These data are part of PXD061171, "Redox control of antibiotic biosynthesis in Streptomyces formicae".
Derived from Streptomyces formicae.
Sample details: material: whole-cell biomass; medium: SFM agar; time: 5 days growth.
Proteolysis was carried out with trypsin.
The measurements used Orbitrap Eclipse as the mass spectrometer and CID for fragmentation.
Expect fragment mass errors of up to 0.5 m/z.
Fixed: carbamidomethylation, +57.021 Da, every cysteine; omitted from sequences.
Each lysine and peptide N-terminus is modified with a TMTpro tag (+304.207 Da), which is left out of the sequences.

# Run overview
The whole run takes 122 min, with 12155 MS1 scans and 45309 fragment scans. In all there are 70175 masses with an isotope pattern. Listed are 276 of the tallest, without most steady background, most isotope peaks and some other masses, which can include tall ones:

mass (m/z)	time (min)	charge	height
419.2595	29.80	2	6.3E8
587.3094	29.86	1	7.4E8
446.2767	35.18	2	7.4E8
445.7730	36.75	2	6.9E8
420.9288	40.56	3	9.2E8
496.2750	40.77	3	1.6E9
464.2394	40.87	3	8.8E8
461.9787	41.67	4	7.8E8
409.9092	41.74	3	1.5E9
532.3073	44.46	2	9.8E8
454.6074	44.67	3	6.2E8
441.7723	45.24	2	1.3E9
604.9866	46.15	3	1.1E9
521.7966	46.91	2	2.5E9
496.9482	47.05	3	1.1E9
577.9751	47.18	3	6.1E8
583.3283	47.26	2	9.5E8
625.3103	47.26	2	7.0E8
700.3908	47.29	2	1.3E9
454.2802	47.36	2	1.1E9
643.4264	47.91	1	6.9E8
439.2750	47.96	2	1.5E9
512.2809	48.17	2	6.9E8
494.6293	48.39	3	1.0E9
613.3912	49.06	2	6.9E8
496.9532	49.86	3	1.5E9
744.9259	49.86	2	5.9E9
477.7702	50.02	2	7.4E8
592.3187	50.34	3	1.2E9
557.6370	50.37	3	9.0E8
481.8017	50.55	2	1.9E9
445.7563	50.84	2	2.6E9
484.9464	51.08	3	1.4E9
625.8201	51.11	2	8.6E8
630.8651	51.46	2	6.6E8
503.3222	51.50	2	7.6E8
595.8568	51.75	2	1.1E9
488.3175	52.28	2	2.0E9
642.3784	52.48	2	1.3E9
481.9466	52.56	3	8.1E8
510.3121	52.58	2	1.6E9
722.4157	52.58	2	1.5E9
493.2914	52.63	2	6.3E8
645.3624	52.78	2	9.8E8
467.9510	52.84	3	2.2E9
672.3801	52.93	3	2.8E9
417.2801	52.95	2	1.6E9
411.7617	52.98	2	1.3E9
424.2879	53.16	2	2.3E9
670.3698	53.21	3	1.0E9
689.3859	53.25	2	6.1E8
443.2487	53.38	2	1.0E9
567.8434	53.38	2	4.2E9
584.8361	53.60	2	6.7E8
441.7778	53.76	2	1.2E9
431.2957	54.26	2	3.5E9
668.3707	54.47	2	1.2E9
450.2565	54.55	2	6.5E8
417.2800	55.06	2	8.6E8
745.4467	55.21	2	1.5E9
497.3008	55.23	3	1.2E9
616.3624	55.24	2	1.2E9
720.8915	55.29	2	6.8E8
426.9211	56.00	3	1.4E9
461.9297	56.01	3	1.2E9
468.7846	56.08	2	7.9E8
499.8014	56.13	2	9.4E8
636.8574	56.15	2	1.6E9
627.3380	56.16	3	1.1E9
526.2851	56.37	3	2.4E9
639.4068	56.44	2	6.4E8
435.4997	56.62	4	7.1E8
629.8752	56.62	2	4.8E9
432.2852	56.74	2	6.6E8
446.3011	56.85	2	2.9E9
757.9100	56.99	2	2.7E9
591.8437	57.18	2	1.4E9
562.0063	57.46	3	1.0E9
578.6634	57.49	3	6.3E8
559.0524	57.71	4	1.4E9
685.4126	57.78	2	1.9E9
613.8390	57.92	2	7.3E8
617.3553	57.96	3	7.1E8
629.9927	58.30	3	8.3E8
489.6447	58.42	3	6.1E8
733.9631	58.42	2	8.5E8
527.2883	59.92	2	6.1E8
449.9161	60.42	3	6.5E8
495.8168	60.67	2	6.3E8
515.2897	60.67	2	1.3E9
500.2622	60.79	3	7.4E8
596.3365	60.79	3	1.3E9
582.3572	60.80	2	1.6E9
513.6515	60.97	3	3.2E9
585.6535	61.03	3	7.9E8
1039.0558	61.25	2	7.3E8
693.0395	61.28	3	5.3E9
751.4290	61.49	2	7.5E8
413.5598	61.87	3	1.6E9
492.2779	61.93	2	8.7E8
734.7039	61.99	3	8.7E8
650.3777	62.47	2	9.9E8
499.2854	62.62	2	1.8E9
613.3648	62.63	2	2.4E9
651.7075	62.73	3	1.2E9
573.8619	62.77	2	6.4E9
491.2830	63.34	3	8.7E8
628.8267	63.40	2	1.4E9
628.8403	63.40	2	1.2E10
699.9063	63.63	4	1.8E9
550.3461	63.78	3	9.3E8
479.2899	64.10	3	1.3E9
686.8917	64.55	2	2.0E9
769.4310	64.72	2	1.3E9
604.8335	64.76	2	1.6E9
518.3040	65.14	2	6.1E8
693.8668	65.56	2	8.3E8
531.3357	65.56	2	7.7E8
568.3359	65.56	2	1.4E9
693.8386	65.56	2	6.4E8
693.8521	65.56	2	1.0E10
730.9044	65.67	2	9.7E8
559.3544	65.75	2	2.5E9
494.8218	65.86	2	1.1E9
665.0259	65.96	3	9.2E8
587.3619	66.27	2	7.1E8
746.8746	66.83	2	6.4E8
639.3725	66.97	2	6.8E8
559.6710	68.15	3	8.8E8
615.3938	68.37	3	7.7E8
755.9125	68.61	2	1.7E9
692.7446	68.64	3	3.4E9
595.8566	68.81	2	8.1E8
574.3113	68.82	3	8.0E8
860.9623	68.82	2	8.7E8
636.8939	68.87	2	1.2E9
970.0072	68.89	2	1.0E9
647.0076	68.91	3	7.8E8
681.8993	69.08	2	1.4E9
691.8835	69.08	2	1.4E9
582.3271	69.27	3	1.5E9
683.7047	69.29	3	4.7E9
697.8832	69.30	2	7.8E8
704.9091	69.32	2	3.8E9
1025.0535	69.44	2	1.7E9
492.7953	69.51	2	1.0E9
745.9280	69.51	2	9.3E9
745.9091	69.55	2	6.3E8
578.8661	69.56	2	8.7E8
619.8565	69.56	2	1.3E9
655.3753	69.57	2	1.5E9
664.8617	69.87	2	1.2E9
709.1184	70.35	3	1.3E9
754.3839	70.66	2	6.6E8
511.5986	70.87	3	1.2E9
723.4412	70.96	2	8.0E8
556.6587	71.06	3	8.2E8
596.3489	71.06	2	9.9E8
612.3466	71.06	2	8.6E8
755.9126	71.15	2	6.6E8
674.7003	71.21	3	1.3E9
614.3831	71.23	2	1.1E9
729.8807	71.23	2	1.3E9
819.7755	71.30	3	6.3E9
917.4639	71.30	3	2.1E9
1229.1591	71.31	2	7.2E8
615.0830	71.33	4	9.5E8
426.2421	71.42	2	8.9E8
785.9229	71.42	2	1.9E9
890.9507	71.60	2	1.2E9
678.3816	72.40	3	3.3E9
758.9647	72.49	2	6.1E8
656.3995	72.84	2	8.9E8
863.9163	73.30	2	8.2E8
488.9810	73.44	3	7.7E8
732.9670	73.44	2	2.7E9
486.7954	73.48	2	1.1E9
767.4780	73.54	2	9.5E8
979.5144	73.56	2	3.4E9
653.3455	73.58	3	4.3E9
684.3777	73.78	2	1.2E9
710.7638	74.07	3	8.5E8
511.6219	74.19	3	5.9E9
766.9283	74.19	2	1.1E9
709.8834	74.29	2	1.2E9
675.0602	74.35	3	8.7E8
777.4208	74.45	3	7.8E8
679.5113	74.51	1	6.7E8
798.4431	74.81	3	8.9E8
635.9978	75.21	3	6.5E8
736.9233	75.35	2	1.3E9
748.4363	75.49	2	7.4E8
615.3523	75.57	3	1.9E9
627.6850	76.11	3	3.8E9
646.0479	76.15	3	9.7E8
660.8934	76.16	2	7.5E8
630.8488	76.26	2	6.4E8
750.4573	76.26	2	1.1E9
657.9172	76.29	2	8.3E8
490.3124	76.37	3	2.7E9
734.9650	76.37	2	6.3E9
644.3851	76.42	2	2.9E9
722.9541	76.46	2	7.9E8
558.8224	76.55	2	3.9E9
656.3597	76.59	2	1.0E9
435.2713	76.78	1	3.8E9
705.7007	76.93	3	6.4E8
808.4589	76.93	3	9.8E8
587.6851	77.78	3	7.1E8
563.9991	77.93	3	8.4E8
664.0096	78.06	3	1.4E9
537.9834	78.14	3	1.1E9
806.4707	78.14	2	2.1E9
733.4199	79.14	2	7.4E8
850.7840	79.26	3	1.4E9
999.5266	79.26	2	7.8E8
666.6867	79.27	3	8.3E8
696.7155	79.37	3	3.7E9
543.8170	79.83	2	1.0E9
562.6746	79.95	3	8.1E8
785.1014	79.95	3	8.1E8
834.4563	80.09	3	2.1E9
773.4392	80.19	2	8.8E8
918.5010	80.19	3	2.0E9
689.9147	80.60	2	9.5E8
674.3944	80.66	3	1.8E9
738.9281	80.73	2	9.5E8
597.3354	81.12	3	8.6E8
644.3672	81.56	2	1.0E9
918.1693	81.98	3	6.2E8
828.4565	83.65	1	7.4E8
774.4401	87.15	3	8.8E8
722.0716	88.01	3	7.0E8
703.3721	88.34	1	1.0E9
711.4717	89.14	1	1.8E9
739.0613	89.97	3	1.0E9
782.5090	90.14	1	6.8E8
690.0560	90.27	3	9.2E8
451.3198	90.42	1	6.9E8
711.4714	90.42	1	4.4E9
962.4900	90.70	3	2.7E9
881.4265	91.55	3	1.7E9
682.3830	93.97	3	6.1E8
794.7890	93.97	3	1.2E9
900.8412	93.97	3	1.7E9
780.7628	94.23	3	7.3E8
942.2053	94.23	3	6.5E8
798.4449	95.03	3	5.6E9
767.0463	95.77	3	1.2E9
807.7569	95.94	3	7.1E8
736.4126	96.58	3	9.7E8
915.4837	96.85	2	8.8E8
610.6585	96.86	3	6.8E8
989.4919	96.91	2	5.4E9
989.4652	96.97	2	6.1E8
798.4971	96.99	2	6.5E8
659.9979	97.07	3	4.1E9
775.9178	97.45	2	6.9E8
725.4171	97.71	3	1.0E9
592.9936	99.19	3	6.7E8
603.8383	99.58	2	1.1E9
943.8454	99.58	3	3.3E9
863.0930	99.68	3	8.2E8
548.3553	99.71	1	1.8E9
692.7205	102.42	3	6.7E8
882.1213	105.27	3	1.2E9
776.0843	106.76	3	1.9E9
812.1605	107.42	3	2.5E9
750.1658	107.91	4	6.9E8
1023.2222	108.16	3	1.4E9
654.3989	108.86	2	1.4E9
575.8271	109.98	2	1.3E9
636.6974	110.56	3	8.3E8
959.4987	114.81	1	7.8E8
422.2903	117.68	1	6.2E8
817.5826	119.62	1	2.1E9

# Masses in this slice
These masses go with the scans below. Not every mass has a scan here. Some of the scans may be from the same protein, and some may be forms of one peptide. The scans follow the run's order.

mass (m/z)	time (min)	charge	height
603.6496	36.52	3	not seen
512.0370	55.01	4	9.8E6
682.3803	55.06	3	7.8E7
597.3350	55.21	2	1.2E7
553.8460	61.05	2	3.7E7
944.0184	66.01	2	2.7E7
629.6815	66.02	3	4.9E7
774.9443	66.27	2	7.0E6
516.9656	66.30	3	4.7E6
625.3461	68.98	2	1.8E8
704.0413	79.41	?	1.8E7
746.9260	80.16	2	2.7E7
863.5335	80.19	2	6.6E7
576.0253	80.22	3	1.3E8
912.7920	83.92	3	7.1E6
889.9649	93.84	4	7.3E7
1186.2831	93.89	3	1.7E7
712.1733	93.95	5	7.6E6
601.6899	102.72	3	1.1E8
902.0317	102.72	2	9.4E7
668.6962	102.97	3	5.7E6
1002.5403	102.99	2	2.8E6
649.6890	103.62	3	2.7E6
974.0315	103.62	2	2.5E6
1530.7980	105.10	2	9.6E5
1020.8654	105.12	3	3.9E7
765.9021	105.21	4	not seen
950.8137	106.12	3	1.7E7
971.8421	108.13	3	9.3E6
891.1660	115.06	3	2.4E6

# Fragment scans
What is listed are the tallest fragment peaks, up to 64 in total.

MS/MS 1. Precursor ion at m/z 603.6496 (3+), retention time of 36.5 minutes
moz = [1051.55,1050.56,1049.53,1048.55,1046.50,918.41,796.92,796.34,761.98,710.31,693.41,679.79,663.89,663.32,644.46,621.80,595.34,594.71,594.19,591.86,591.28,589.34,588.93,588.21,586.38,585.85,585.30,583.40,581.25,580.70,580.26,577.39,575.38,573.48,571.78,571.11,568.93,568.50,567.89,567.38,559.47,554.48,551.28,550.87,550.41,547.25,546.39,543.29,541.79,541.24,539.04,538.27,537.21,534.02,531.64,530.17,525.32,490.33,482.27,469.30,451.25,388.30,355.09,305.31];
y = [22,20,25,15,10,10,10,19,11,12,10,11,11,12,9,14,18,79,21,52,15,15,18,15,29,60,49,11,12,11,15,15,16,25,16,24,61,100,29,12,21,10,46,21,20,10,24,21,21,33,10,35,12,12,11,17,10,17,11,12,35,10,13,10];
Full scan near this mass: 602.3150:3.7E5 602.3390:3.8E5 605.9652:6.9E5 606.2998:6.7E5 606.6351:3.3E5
Peak identities: -
Putative IDs: unknown

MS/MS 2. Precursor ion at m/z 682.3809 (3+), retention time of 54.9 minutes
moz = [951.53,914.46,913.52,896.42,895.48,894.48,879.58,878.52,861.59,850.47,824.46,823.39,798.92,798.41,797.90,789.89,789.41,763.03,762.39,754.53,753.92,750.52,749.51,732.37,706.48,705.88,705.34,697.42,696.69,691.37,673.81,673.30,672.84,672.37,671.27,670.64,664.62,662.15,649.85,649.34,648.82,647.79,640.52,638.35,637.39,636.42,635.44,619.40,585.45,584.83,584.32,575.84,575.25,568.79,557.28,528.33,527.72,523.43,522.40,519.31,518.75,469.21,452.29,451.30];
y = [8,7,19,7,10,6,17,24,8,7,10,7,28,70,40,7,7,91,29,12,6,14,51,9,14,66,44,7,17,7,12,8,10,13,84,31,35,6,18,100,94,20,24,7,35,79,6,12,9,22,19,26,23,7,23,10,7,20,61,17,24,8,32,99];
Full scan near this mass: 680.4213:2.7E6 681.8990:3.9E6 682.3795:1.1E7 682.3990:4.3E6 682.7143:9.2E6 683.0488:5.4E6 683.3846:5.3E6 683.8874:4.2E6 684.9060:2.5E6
Peak identities: 451.30 is y1, 522.40 is y2, 636.42 is y3, 749.51 is y4, 878.52 is y5, 557.28 is b2, 527.72 is b7^2+, 584.32 is b8^2+, 648.82 is b9^2+, 705.34 is b10^2+, 762.39 is b11^2+, 798.41 is b12^2+, 619.40 is y3-NH3, 575.25 is y8^2+ or b8-H2O^2+, 452.29 is y1 isotope, 523.43 is y2 isotope, 637.39 is y3 isotope, 750.52 is y4 isotope, 879.58 is y5 isotope
Putative IDs:
1. HDQPNGTLELNAK (99%)

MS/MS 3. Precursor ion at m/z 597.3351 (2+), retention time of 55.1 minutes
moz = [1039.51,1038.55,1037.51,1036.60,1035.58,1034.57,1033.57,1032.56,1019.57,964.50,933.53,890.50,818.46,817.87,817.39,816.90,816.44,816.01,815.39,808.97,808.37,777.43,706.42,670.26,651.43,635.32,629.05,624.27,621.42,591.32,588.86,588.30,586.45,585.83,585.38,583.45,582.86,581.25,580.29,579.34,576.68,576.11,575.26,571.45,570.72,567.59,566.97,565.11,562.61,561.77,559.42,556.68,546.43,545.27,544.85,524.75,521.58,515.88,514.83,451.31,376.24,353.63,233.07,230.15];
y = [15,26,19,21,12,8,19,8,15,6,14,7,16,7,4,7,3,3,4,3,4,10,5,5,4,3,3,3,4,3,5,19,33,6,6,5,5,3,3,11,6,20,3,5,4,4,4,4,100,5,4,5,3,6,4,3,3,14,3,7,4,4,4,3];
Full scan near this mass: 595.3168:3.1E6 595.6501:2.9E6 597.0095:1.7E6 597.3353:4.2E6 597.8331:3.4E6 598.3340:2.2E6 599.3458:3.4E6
Peak identities: 559.42 is y5, 818.46 is y7, 376.24 is b1, 635.32 is b3, 706.42 is b4, 777.43 is b5, 890.50 is b6, 1019.57 is b7, 588.30 is parent-H2O^2+
Putative IDs:
1. ACVAALER (80%)

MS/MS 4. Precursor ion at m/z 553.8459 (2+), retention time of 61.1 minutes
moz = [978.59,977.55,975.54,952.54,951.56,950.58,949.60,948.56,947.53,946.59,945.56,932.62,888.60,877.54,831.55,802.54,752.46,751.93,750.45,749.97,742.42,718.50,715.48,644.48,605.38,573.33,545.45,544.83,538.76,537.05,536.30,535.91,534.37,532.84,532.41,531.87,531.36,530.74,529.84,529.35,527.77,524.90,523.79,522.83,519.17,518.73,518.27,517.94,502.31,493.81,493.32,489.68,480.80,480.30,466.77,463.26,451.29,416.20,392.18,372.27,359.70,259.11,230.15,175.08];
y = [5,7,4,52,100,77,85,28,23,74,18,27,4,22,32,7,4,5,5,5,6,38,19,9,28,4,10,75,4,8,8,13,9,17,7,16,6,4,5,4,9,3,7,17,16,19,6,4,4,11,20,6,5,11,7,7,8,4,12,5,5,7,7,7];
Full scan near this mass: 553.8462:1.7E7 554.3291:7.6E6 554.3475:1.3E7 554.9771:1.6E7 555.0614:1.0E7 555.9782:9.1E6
Peak identities: 175.08 is y1, 502.31 is y4, 573.33 is y5, 644.48 is y6, 715.48 is y7, 392.18 is b1, 463.26 is b2, 534.37 is b3, 605.38 is b4, 718.50 is b5, 831.55 is b6, 932.62 is b7, 259.11 is y2-NH3, 372.27 is y3-NH3, 544.83 is parent-H2O^2+
Putative IDs:
1. SAAALLTR (99%)

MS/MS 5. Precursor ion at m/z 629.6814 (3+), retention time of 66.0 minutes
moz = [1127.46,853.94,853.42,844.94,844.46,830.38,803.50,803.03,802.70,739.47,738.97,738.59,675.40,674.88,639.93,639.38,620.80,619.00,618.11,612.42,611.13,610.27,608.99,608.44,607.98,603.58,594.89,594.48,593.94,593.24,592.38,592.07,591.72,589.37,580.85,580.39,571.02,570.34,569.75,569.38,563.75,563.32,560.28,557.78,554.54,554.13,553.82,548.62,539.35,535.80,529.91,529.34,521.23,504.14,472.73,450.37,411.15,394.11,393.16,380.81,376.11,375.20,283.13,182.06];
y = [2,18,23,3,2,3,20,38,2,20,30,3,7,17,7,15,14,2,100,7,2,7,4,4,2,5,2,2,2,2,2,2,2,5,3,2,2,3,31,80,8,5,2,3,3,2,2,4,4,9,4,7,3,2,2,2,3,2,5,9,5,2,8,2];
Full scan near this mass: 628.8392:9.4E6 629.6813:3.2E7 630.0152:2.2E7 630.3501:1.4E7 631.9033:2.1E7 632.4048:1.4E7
Peak identities: 182.06 is y1, 283.13 is y2, 411.15 is y3, 539.35 is y4, 610.27 is y5, 830.38 is y7, 380.81 is b4^2+, 529.34 is b7^2+, 557.78 is b8^2+, 639.38 is b9^2+, 674.88 is b10^2+, 738.97 is b11^2+, 803.03 is b12^2+, 853.42 is b13^2+, 393.16 is y3-H2O, 521.23 is y4-H2O, 394.11 is y3-H2O isotope, 611.13 is y5 isotope
Putative IDs:
1. VTVRPSIGYAQQTY (99%)

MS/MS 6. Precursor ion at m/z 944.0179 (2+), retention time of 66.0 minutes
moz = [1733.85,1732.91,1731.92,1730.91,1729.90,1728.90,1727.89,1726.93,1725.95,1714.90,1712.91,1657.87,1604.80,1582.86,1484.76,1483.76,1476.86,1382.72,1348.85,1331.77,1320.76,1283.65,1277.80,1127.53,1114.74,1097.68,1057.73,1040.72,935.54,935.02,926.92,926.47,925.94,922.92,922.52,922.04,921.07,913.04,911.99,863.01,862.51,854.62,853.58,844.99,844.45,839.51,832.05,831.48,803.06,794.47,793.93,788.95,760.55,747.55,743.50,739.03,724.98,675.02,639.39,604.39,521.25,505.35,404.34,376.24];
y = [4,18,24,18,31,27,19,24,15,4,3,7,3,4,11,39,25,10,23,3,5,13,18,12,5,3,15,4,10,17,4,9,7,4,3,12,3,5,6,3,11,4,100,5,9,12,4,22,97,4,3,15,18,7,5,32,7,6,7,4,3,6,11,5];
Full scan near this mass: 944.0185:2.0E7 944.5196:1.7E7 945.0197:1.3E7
Same neutral mass as scan 5, at another charge and at about the same time. The peaks in common include scan 5's b9^2+, b10^2+, b11^2+, b12^2+ and b13^2+.
Peak identities: 1127.53 is y10, 1283.65 is y11, 1382.72 is y12, 1483.76 is y13, 404.34 is b1, 505.35 is b2, 604.39 is b3, 760.55 is b4, 1057.73 is b7, 1114.74 is b8, 1277.80 is b9, 639.39 is b9^2+, 1348.85 is b10, 675.02 is b10^2+, 1476.86 is b11, 739.03 is b11^2+, 1604.80 is b12, 803.06 is b12^2+, 853.58 is b13^2+, 521.25 is y4-H2O, 743.50 is b4-NH3, 839.51 is b5-H2O, 1040.72 is b7-NH3, 1097.68 is b8-NH3, 1331.77 is b10-NH3, 376.24 is a1, 1320.76 is a10, 926.47 is y8-NH3 or b6-H2O, 935.02 is parent-H2O^2+, 1484.76 is y13 isotope
Putative IDs:
1. VTVRPSIGYAQQTY (99%)

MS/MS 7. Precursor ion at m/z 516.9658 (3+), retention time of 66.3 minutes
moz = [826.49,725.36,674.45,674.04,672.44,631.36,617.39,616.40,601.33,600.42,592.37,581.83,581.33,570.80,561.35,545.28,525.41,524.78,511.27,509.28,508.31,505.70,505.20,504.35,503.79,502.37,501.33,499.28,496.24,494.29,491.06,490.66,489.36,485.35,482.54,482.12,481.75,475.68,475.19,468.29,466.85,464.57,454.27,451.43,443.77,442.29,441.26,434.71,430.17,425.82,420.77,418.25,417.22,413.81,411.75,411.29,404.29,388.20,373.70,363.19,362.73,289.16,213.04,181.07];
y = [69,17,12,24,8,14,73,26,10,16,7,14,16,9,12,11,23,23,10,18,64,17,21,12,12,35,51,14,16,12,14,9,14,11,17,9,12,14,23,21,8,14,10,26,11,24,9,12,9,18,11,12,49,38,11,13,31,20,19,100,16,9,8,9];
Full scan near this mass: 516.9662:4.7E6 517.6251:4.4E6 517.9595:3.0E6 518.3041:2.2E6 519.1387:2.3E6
Peak identities: 289.16 is y2, 388.20 is y3, 501.33 is y4, 600.42 is y5, 411.29 is b6^2+, 475.19 is b7^2+, 524.78 is b8^2+, 581.33 is b9^2+, 511.27 is parent-H2O^3+
Putative IDs:
1. GFPSAGQVIVNR (85%)

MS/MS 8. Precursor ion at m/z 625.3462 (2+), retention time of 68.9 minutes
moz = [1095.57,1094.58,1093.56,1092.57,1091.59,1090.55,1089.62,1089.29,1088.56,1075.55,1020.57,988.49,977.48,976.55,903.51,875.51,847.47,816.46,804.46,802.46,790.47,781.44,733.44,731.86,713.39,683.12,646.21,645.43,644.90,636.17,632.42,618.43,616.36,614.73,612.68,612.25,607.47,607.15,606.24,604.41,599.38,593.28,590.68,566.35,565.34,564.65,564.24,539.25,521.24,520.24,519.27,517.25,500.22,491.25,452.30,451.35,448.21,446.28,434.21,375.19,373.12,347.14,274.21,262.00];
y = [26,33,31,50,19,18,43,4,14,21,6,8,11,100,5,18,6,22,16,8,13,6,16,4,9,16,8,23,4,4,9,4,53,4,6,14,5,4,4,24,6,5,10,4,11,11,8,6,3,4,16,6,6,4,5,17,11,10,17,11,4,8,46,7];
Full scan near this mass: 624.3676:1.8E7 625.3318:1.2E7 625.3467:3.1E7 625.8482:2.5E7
Peak identities: 274.21 is y2, 816.46 is y7, 434.21 is b1, 491.25 is b2, 604.41 is b3, 790.47 is b4, 847.47 is b5, 976.55 is b6, 1075.55 is b7, 616.36 is parent-H2O^2+, 977.48 is b6 isotope
Putative IDs:
1. EGIWGEVR (99%)

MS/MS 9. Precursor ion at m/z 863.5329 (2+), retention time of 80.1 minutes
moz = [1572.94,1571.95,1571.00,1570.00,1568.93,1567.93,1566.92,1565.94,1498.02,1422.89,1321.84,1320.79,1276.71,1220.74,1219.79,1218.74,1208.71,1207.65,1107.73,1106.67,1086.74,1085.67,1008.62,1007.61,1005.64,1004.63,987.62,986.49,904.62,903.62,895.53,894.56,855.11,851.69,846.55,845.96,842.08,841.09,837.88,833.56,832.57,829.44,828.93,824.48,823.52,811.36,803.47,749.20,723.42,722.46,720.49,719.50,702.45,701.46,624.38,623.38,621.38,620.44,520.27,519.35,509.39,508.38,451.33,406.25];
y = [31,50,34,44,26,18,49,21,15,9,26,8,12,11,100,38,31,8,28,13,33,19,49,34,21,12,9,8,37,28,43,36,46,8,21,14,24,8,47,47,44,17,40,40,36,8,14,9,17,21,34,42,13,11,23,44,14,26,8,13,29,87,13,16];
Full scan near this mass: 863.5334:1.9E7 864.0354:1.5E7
Peak identities: 451.33 is y1, 508.38 is y2, 623.38 is y3, 722.46 is y4, 823.52 is y5, 894.56 is y6, 1007.61 is y7, 1106.67 is y8, 1207.65 is y9, 1320.79 is y10, 406.25 is b1, 519.35 is b2, 620.44 is b3, 719.50 is b4, 832.57 is b5, 903.62 is b6, 1004.63 is b7, 1218.74 is b9, 701.46 is b4-H2O, 702.45 is b4-NH3, 986.49 is b7-H2O, 1085.67 is b8-H2O, 509.39 is y2 isotope, 621.38 is b3 isotope, 624.38 is y3 isotope
Putative IDs:
1. TLTVIATVDGK (99%)

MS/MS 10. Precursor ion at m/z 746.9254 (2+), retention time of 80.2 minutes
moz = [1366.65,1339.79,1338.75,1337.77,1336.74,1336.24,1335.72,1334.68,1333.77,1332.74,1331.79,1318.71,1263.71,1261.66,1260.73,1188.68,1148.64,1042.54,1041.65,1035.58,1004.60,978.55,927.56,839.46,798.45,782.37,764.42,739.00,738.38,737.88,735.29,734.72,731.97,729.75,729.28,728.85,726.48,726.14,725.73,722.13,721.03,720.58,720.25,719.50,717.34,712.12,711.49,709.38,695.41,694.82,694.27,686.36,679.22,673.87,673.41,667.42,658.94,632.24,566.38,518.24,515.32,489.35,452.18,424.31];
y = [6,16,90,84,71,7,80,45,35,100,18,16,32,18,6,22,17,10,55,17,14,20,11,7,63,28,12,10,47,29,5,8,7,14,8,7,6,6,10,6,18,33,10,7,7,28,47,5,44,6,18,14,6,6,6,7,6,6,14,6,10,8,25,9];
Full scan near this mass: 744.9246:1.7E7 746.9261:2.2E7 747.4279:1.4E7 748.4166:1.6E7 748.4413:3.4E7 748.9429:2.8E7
Peak identities: 515.32 is y5, 711.49 is y7, 798.45 is y8, 927.56 is y9, 1041.65 is y10, 452.18 is b1, 566.38 is b2, 695.41 is b3, 782.37 is b4, 978.55 is b6, 1035.58 is b7, 1148.64 is b8, 1261.66 is b9, 1318.71 is b10, 764.42 is b4-H2O, 424.31 is a1, 667.42 is a3, 737.88 is parent-H2O^2+, 1042.54 is y10 isotope
Putative IDs:
1. FNESPVGLLGR (99%)

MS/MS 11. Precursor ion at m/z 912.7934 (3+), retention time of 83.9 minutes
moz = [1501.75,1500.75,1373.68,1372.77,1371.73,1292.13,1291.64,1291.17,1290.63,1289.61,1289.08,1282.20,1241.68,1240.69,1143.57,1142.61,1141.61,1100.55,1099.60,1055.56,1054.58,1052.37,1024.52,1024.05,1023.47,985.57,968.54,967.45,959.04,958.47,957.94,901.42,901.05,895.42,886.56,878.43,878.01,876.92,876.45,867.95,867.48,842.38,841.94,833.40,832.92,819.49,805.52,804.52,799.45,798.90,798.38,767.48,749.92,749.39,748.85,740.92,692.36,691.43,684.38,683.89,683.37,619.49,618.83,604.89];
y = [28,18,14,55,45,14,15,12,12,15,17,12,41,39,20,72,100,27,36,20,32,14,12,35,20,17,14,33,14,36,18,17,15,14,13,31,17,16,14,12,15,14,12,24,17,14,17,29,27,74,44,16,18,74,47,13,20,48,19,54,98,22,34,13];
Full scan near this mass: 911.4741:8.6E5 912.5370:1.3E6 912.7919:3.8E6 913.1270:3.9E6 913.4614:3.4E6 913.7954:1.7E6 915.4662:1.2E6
Peak identities: 691.43 is y7, 804.52 is y8, 967.45 is y9, 1054.58 is y10, 1141.61 is y11, 1240.69 is y12, 1371.73 is y13, 1500.75 is y14, 819.49 is y15^2+, 767.48 is b4, 1099.60 is b7, 618.83 is b8^2+, 683.37 is b9^2+, 748.85 is b10^2+, 798.38 is b11^2+, 841.94 is b12^2+, 1023.47 is b15^2+, 1052.37 is b16^2+, 832.92 is b12-H2O^2+, 957.94 is b14-H2O^2+, 886.56 is a5, 876.45 is y16^2+ or b13-H2O^2+, 985.57 is b6 or y18^2+, 692.36 is y7 isotope, 805.52 is y8 isotope, 968.54 is y9 isotope, 1055.56 is y10 isotope, 1100.55 is b7 isotope, 1142.61 is y11 isotope
Putative IDs:
1. ELYGFANHEMVSSYLGTSTGLR (99%)

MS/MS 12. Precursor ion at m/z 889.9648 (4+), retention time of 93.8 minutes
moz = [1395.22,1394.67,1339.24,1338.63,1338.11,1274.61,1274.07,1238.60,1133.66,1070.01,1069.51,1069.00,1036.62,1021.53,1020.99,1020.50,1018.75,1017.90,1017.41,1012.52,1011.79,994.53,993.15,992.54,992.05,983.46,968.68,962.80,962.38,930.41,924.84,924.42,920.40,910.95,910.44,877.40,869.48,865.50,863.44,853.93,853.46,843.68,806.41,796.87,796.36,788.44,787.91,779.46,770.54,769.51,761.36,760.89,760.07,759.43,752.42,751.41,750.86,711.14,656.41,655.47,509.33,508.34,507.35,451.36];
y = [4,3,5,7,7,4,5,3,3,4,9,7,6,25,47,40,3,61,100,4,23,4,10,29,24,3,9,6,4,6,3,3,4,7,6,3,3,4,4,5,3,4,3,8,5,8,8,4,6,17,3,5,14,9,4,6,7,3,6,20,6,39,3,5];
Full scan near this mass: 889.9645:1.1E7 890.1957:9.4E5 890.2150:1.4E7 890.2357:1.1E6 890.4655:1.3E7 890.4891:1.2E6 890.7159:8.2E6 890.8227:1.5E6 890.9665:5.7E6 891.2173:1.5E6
Peak identities: 451.36 is y1, 508.34 is y2, 655.47 is y3, 769.51 is y4, 759.43 is y12^2+, 869.48 is y14^2+, 796.87 is b12^2+, 992.05 is b15^2+, 1020.99 is b16^2+, 1069.51 is b17^2+, 1011.79 is y6 or b16-H2O^2+, 509.33 is y2 isotope, 656.41 is y3 isotope, 770.54 is y4 isotope
Putative IDs:
1. AFDLGVTHFDLANNYGPPPGSAELNFGK (99%)

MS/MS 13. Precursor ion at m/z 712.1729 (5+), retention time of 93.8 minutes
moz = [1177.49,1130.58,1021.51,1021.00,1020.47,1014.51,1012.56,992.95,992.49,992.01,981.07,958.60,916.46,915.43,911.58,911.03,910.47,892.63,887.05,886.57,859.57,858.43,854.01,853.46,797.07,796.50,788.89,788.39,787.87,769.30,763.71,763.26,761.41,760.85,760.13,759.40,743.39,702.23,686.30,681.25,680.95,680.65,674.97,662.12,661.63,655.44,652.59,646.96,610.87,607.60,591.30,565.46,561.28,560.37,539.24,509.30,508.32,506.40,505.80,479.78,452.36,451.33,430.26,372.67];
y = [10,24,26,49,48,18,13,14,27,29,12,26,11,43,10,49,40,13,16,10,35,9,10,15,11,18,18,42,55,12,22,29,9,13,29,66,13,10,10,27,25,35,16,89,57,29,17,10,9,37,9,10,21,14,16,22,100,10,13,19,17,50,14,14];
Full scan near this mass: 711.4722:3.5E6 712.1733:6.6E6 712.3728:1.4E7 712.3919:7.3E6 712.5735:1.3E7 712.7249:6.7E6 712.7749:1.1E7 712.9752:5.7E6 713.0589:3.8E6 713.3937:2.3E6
The same neutral mass as scan 12, in a different charge state and at about the same time. Recurring here: that scan's b12^2+, b15^2+, b16^2+, y1, y2, y3, y4 and y12^2+.
Peak identities: 451.33 is y1, 508.32 is y2, 655.44 is y3, 769.30 is y4, 759.40 is y12^2+, 646.96 is b9^2+, 796.50 is b12^2+, 853.46 is b13^2+, 910.47 is b14^2+, 992.01 is b15^2+, 1021.00 is b16^2+, 452.36 is y1 isotope, 509.30 is y2 isotope
Putative IDs:
1. AFDLGVTHFDLANNYGPPPGSAELNFGK (99%)

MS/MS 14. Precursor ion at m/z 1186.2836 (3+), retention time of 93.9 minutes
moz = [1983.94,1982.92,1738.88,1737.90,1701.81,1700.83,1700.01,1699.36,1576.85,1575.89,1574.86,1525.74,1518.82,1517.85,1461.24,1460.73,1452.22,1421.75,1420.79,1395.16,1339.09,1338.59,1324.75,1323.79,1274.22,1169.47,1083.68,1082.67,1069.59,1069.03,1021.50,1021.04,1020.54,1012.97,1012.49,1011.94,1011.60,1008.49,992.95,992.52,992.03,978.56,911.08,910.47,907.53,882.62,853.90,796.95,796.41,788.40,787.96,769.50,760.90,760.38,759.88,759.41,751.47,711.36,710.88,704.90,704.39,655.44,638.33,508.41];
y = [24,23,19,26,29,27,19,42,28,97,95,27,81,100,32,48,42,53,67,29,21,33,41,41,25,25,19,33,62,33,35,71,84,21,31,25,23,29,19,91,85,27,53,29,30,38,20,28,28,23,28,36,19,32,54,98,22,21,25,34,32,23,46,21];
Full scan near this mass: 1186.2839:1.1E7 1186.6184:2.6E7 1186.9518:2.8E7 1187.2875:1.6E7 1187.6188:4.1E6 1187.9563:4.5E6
Same neutral mass as scan 13, in a different charge state and at about the same time. The peaks in common include that scan's b13^2+, b14^2+, b15^2+, b16^2+, y2, y3, y4 and y12^2+.
Peak identities: 508.41 is y2, 655.44 is y3, 769.50 is y4, 882.62 is y5, 1011.60 is y6, 1082.67 is y7, 1323.79 is y10, 1420.79 is y11, 710.88 is y11^2+, 1517.85 is y12, 759.41 is y12^2+, 1574.86 is y13, 787.96 is y13^2+, 1737.90 is y14, 1460.73 is y25^2+, 1012.49 is y26^3+, 638.33 is b3, 751.47 is b4, 907.53 is b6, 1008.49 is b7, 704.39 is b10^2+, 796.41 is b12^2+, 853.90 is b13^2+, 910.47 is b14^2+, 1982.92 is b15, 992.03 is b15^2+, 1020.54 is b16^2+, 1069.03 is b17^2+, 1338.59 is b23^2+, 1452.22 is b25^2+, 1525.74 is b26^2+, 1083.68 is y7 isotope, 1324.75 is y10 isotope, 1421.75 is y11 isotope, 1518.82 is y12 isotope, 1575.89 is y13 isotope, 1738.88 is y14 isotope, 1983.94 is b15 isotope
Putative IDs:
1. AFDLGVTHFDLANNYGPPPGSAELNFGK (99%)

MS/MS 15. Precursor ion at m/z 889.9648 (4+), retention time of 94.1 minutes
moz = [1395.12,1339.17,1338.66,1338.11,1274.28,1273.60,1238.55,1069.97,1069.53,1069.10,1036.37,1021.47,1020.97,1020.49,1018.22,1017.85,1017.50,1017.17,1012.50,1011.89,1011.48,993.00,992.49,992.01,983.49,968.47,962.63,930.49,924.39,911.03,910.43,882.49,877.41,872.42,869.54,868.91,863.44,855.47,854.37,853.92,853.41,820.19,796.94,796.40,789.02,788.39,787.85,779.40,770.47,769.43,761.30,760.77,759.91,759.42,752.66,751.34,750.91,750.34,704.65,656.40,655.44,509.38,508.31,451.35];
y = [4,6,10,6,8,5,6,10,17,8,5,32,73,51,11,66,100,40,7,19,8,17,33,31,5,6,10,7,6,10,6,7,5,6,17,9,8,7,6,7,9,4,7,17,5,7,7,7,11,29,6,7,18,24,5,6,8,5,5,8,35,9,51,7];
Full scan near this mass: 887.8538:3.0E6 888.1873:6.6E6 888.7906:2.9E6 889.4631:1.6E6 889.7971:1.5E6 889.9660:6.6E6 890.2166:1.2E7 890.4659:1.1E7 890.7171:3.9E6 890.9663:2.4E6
Same precursor as scan 12 and at about the same time. The peaks in common include that scan's b16^2+, b17^2+, y1, y2, y3, y4, y12^2+ and y14^2+.
Peak identities: 451.35 is y1, 508.31 is y2, 655.44 is y3, 769.43 is y4, 882.49 is y5, 759.42 is y12^2+, 869.54 is y14^2+, 751.34 is b4, 796.40 is b12^2+, 853.41 is b13^2+, 910.43 is b14^2+, 992.49 is b15^2+, 1020.97 is b16^2+, 1069.53 is b17^2+, 1273.60 is b22^2+, 1338.66 is b23^2+, 1011.48 is y6 or b16-H2O^2+, 509.38 is y2 isotope, 656.40 is y3 isotope, 770.47 is y4 isotope
Putative IDs:
1. AFDLGVTHFDLANNYGPPPGSAELNFGK (99%)

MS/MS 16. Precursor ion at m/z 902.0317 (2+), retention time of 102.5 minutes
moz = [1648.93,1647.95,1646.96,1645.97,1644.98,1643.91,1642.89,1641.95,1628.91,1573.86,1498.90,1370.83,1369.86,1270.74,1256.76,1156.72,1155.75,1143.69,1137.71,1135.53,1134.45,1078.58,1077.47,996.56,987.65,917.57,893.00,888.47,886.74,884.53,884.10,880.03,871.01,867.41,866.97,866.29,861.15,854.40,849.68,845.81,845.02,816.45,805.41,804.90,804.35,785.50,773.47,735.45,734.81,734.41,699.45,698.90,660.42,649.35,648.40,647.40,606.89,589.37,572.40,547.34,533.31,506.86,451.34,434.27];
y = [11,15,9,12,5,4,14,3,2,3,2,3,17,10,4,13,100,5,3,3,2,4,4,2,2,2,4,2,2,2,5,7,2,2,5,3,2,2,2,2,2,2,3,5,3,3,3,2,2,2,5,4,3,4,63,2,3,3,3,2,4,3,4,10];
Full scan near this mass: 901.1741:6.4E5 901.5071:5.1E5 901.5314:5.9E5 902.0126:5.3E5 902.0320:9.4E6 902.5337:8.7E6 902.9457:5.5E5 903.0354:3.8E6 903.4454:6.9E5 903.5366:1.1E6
Peak identities: 547.34 is y5, 660.42 is y6, 773.47 is y7, 886.74 is y8, 987.65 is y9, 1155.75 is y11, 1270.74 is y12, 1369.86 is y13, 434.27 is b1, 533.31 is b2, 648.40 is b3, 816.45 is b5, 917.57 is b6, 1143.69 is b8, 1256.76 is b9, 1628.91 is b13, 1137.71 is y11-H2O, 893.00 is parent-H2O^2+, 649.35 is b3 isotope, 1156.72 is y11 isotope, 1370.83 is y13 isotope
Putative IDs:
1. EVDPATLLLTGLTR (99%)

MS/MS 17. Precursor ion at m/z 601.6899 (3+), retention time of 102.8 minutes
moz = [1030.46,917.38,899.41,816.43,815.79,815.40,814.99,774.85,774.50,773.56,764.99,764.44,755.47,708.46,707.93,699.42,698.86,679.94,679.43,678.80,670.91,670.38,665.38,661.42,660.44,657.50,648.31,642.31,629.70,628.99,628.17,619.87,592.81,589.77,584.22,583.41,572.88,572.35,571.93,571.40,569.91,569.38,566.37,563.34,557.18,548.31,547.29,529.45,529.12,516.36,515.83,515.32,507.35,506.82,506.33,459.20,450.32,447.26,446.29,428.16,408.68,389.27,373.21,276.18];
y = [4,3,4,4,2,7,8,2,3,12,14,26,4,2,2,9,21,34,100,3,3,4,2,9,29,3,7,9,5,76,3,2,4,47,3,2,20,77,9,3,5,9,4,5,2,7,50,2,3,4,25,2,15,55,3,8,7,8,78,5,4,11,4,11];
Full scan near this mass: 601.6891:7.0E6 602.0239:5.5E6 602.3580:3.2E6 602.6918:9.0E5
Same neutral mass as scan 16, in a different charge state and at about the same time. Shared peaks include that scan's b3, y5, y6 and y7.
Peak identities: 276.18 is y2, 389.27 is y3, 446.29 is y4, 547.29 is y5, 660.44 is y6, 773.56 is y7, 648.31 is b3, 515.83 is b7^2+, 572.35 is b8^2+, 628.99 is b9^2+, 679.43 is b10^2+, 707.93 is b11^2+, 764.44 is b12^2+, 814.99 is b13^2+, 642.31 is y6-H2O, 569.38 is y11-H2O^2+, 515.32 is b2-H2O, 506.82 is b7-H2O^2+, 698.86 is b11-H2O^2+, 447.26 is y4 isotope, 548.31 is y5 isotope, 661.42 is y6 isotope, 774.50 is y7 isotope
Putative IDs:
1. EVDPATLLLTGLTR (99%)

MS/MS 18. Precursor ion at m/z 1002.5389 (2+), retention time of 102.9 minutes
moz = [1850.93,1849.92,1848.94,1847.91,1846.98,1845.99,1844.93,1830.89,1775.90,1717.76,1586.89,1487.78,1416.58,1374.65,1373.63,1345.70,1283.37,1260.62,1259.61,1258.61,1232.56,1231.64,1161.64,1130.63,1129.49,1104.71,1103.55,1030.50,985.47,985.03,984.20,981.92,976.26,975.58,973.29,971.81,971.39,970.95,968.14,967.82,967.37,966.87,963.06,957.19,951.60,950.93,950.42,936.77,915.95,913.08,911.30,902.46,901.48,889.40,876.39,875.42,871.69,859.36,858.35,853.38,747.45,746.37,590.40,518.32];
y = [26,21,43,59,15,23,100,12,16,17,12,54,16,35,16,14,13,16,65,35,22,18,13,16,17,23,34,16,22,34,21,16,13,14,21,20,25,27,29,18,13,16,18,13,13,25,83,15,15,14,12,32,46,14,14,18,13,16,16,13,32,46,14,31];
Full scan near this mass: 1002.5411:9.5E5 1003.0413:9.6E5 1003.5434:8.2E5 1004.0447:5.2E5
Peak identities: 901.48 is y8, 1030.50 is y9, 1129.49 is y10, 1258.61 is y11, 1373.63 is y12, 518.32 is b3, 746.37 is b5, 875.42 is b6, 1103.55 is b8, 1231.64 is b10, 902.46 is y8 isotope, 1104.71 is b8 isotope, 1130.63 is y10 isotope
Putative IDs:
1. GGVIDEVEGALGWELR (90%)

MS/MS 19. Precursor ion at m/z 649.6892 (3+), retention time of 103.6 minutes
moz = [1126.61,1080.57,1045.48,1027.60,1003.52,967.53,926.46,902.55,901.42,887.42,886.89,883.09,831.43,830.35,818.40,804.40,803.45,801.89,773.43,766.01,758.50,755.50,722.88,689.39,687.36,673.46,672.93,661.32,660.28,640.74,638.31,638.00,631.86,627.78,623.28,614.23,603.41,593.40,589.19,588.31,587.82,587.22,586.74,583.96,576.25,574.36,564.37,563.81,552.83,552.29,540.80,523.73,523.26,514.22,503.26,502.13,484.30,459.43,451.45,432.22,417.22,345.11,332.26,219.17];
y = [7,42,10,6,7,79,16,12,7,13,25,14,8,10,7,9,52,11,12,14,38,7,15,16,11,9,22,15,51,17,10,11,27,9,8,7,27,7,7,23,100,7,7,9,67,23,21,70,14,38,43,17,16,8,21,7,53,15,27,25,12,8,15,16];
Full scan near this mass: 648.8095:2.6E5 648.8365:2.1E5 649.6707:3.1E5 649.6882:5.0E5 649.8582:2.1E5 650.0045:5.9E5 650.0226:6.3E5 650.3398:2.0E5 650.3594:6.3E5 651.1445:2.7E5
Relative to scan 18, this peptide measures about 57.02 Da lighter. The peaks in common include that scan's y8. Moved by the same mass: scan 18's b5 to 689.39 (b4 here), b6 to 818.40 (b5 here).
Peak identities: 417.22 is y3, 603.41 is y4, 660.28 is y5, 773.43 is y6, 901.42 is y8, 451.45 is y8^2+, 687.36 is y12^2+, 574.36 is b3, 689.39 is b4, 818.40 is b5, 523.73 is b7^2+, 552.29 is b8^2+, 587.82 is b9^2+, 672.93 is b11^2+, 766.01 is b12^2+, 830.35 is b13^2+, 886.89 is b14^2+, 755.50 is y6-H2O, 661.32 is y5 isotope
Putative IDs:
1. GVIDEVEGALGWELR (90%)

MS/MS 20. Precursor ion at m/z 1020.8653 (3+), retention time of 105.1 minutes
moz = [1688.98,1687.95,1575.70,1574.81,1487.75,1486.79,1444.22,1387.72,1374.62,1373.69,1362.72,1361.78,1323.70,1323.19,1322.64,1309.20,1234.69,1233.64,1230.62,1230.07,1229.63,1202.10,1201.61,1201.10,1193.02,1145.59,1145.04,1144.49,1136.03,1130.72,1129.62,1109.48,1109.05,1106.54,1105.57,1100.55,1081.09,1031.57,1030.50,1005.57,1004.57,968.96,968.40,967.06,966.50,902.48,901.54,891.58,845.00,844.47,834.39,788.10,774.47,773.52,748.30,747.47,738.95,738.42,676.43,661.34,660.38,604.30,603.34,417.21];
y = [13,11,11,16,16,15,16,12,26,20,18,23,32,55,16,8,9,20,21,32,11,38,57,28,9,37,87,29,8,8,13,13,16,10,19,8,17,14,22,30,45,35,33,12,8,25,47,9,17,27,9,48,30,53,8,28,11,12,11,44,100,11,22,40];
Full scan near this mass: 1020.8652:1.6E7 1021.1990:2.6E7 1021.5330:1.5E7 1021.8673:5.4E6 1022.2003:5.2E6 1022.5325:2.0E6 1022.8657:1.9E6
Relative to scan 18, this peptide measures about 1056.51 Da heavier. The peaks in common include that scan's y8, y9, y10 and y12. Shifted by that mass: scan 18's b3 to 1574.81 (b13 here).
Peak identities: 417.21 is y3, 603.34 is y4, 660.38 is y5, 773.52 is y6, 844.47 is y7, 901.54 is y8, 1030.50 is y9, 1129.62 is y10, 1373.69 is y12, 1486.79 is y13, 1193.02 is y23^2+, 676.43 is b3, 747.47 is b4, 834.39 is b5, 891.58 is b6, 1004.57 is b7, 1233.64 is b9, 1361.78 is b10, 738.42 is b12^2+, 1574.81 is b13, 788.10 is b13^2+, 1687.95 is b14, 966.50 is b16^2+, 1109.05 is b19^2+, 1145.04 is b20^2+, 1201.61 is b21^2+, 1230.07 is b22^2+, 1322.64 is b23^2+, 1444.22 is b25^2+, 604.30 is y4 isotope, 661.34 is y5 isotope, 748.30 is b4 isotope, 774.47 is y6 isotope, 902.48 is y8 isotope, 1005.57 is b7 isotope, 1031.57 is y9 isotope, 1130.72 is y10 isotope, 1234.69 is b9 isotope, 1362.72 is b10 isotope, 1487.75 is y13 isotope, 1575.70 is b13 isotope, 1688.98 is b14 isotope
Putative IDs:
1. EEIASGITQQGGVIDEVEGALGWELR (99%)

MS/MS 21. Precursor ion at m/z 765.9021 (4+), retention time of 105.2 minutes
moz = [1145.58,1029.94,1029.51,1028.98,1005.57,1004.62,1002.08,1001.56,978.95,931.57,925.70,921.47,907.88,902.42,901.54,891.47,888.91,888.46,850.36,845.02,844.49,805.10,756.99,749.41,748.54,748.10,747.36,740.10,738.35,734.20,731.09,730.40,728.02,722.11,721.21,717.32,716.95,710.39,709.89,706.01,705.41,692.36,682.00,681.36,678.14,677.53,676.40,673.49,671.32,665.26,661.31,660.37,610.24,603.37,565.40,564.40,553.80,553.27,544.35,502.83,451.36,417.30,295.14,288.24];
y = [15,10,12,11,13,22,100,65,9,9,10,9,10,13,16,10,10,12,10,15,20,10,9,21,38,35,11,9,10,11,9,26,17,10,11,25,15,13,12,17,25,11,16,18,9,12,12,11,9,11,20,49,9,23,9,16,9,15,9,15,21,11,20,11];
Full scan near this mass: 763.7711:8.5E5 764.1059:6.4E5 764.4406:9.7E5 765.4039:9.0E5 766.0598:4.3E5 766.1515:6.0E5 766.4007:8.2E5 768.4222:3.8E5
The same neutral mass as scan 20, at another charge and at about the same time. Recurring here: scan 20's b4, b6, b7, y3, y4, y5, y7 and y8.
Peak identities: 288.24 is y2, 417.30 is y3, 603.37 is y4, 660.37 is y5, 844.49 is y7, 901.54 is y8, 1029.51 is y19^2+, 676.40 is b3, 747.36 is b4, 891.47 is b6, 1004.62 is b7, 661.31 is y5 isotope, 1005.57 is b7 isotope
Putative IDs:
1. EEIASGITQQGGVIDEVEGALGWELR (99%)

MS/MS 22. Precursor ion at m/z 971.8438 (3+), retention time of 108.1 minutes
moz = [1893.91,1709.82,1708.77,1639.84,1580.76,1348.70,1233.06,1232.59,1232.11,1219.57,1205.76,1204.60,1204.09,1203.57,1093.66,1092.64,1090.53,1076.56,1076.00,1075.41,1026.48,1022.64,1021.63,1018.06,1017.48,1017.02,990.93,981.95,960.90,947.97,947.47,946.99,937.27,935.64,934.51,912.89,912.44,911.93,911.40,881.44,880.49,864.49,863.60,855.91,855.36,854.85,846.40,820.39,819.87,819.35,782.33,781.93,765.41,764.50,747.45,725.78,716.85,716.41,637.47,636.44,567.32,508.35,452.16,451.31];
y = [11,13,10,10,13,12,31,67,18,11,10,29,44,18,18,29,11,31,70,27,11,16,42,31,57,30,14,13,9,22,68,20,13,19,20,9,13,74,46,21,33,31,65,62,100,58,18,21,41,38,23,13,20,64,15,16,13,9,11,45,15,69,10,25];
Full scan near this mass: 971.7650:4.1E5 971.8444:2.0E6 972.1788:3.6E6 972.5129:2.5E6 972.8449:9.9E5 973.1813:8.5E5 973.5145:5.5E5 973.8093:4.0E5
Peak identities: 451.31 is y1, 508.35 is y2, 636.44 is y3, 764.50 is y4, 863.60 is y5, 934.51 is y6, 1021.63 is y7, 1092.64 is y8, 1205.76 is y9, 1017.48 is y17^2+, 567.32 is b2, 880.49 is b5, 1090.53 is b7, 1219.57 is b8, 1348.70 is b9, 1580.76 is b11, 819.87 is b12^2+, 1708.77 is b13, 855.36 is b13^2+, 911.93 is b14^2+, 947.47 is b15^2+, 990.93 is b16^2+, 1026.48 is b17^2+, 1076.00 is b18^2+, 1204.09 is b20^2+, 1232.59 is b21^2+, 747.45 is y4-NH3, 781.93 is b11-H2O^2+, 1017.02 is b17-H2O^2+, 452.16 is y1 isotope, 637.47 is y3 isotope, 765.41 is y4 isotope, 864.49 is y5 isotope, 881.44 is b5 isotope, 1022.64 is y7 isotope, 1093.66 is y8 isotope, 1709.82 is b13 isotope
Putative IDs:
1. FDPDTPLEETMGALASAVQQGK (99%)

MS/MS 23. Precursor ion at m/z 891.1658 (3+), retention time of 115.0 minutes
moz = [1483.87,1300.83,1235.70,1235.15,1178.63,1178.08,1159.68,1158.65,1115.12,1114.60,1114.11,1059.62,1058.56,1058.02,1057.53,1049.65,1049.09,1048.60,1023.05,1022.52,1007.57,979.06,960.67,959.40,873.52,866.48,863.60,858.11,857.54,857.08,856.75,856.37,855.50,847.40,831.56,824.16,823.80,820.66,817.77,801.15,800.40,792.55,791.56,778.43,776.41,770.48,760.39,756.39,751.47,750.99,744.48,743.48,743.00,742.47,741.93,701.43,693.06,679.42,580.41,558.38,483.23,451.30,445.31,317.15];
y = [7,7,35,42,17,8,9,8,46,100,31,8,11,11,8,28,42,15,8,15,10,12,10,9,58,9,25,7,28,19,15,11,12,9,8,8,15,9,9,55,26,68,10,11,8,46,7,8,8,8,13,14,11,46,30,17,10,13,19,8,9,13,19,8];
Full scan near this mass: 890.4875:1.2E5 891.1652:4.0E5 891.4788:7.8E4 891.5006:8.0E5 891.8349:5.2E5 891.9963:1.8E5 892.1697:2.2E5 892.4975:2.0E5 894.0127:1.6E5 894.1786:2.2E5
Peak identities: 317.15 is y3, 445.31 is y4, 558.38 is y5, 831.56 is y8, 959.40 is y9, 760.39 is b5, 1158.65 is b9, 1300.83 is b11, 701.43 is b12^2+, 750.99 is b13^2+, 800.40 is b14^2+, 857.08 is b15^2+, 1022.52 is b18^2+, 1058.02 is b19^2+, 1114.60 is b20^2+, 1178.63 is b21^2+, 1235.15 is b22^2+, 741.93 is b13-H2O^2+, 791.56 is b14-H2O^2+, 1048.60 is b19-H2O^2+
Putative IDs:
1. VEVAGDAIVAATVVLQDSAIQLQG (90%)

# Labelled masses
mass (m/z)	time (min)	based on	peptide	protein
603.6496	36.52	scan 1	no label	-
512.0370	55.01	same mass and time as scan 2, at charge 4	HDQPNGTLELNAK	TldE/PmbA family protein, Actinobacterial subgroup (A0A291Q4N7)
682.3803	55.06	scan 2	HDQPNGTLELNAK	TldE/PmbA family protein, Actinobacterial subgroup (A0A291Q4N7)
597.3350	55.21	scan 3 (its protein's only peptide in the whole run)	ACVAALER (uncertain)	Uncharacterized protein (A0A291QJE5), if the peptide is right (rests on one peptide)
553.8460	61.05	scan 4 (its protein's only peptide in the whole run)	SAAALLTR	Transcriptional regulator PqrA, TetR family (A0A291Q4C9) (rests on one peptide)
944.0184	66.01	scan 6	VTVRPSIGYAQQTY	Serine protease (A0A291QLI5)
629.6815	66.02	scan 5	VTVRPSIGYAQQTY	Serine protease (A0A291QLI5)
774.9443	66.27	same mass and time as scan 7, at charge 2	GFPSAGQVIVNR	Serine protease (A0A291QLI5)
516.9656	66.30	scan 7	GFPSAGQVIVNR	Serine protease (A0A291QLI5)
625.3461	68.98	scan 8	EGIWGEVR	DUF3710 domain-containing protein (A0A291QHM4)
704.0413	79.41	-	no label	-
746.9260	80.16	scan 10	FNESPVGLLGR	TldE/PmbA family protein, Actinobacterial subgroup (A0A291Q4N7)
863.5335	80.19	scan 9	TLTVIATVDGK	TldE/PmbA family protein, Actinobacterial subgroup (A0A291Q4N7)
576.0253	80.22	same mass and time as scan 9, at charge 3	TLTVIATVDGK	TldE/PmbA family protein, Actinobacterial subgroup (A0A291Q4N7)
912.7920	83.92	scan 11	ELYGFANHEMVSSYLGTSTGLR	TldE/PmbA family protein, Actinobacterial subgroup (A0A291Q4N7)
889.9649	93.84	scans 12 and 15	AFDLGVTHFDLANNYGPPPGSAELNFGK	Putative ion channel subunit (A0A291QED4)
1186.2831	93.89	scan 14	AFDLGVTHFDLANNYGPPPGSAELNFGK	Putative ion channel subunit (A0A291QED4)
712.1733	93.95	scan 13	AFDLGVTHFDLANNYGPPPGSAELNFGK	Putative ion channel subunit (A0A291QED4)
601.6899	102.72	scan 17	EVDPATLLLTGLTR	TldE/PmbA family protein, Actinobacterial subgroup (A0A291Q4N7)
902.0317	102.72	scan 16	EVDPATLLLTGLTR	TldE/PmbA family protein, Actinobacterial subgroup (A0A291Q4N7)
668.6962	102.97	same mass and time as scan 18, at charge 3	GGVIDEVEGALGWELR	DUF3710 domain-containing protein (A0A291QHM4)
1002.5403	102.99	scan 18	GGVIDEVEGALGWELR	DUF3710 domain-containing protein (A0A291QHM4)
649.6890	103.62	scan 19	GVIDEVEGALGWELR	DUF3710 domain-containing protein (A0A291QHM4)
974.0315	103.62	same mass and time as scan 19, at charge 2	GVIDEVEGALGWELR	DUF3710 domain-containing protein (A0A291QHM4)
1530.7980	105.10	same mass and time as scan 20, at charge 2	EEIASGITQQGGVIDEVEGALGWELR	DUF3710 domain-containing protein (A0A291QHM4)
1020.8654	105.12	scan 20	EEIASGITQQGGVIDEVEGALGWELR	DUF3710 domain-containing protein (A0A291QHM4)
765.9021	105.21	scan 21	EEIASGITQQGGVIDEVEGALGWELR	DUF3710 domain-containing protein (A0A291QHM4)
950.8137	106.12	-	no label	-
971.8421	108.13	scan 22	FDPDTPLEETMGALASAVQQGK	Putative ion channel subunit (A0A291QED4)
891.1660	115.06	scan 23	VEVAGDAIVAATVVLQDSAIQLQG	DUF3710 domain-containing protein (A0A291QHM4)

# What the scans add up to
- Scans 2, 9, 10, 11, 16 and 17: 5 peptides of TldE/PmbA family protein, Actinobacterial subgroup (KY5_1722, A0A291Q4N7). These scans cover residues 53-63, 146-167, 170-182, 380-393 and 413-423 of its 464 residues.
- Scans 5, 6 and 7: 2 peptides of Serine protease (KY5_7358c, A0A291QLI5). These scans cover residues 93-104 and 258-271 of its 308 residues.
- Scans 8, 18, 19, 20, 21 and 23: 5 peptides of DUF3710 domain-containing protein (KY5_5998, A0A291QHM4). These scans cover residues 82-105 and 112-145 of its 257 residues.
- Scans 12, 13, 14, 15 and 22: 2 peptides of Putative ion channel subunit (KY5_5152c, A0A291QED4). These scans cover residues 66-93 and 154-175 of its 355 residues.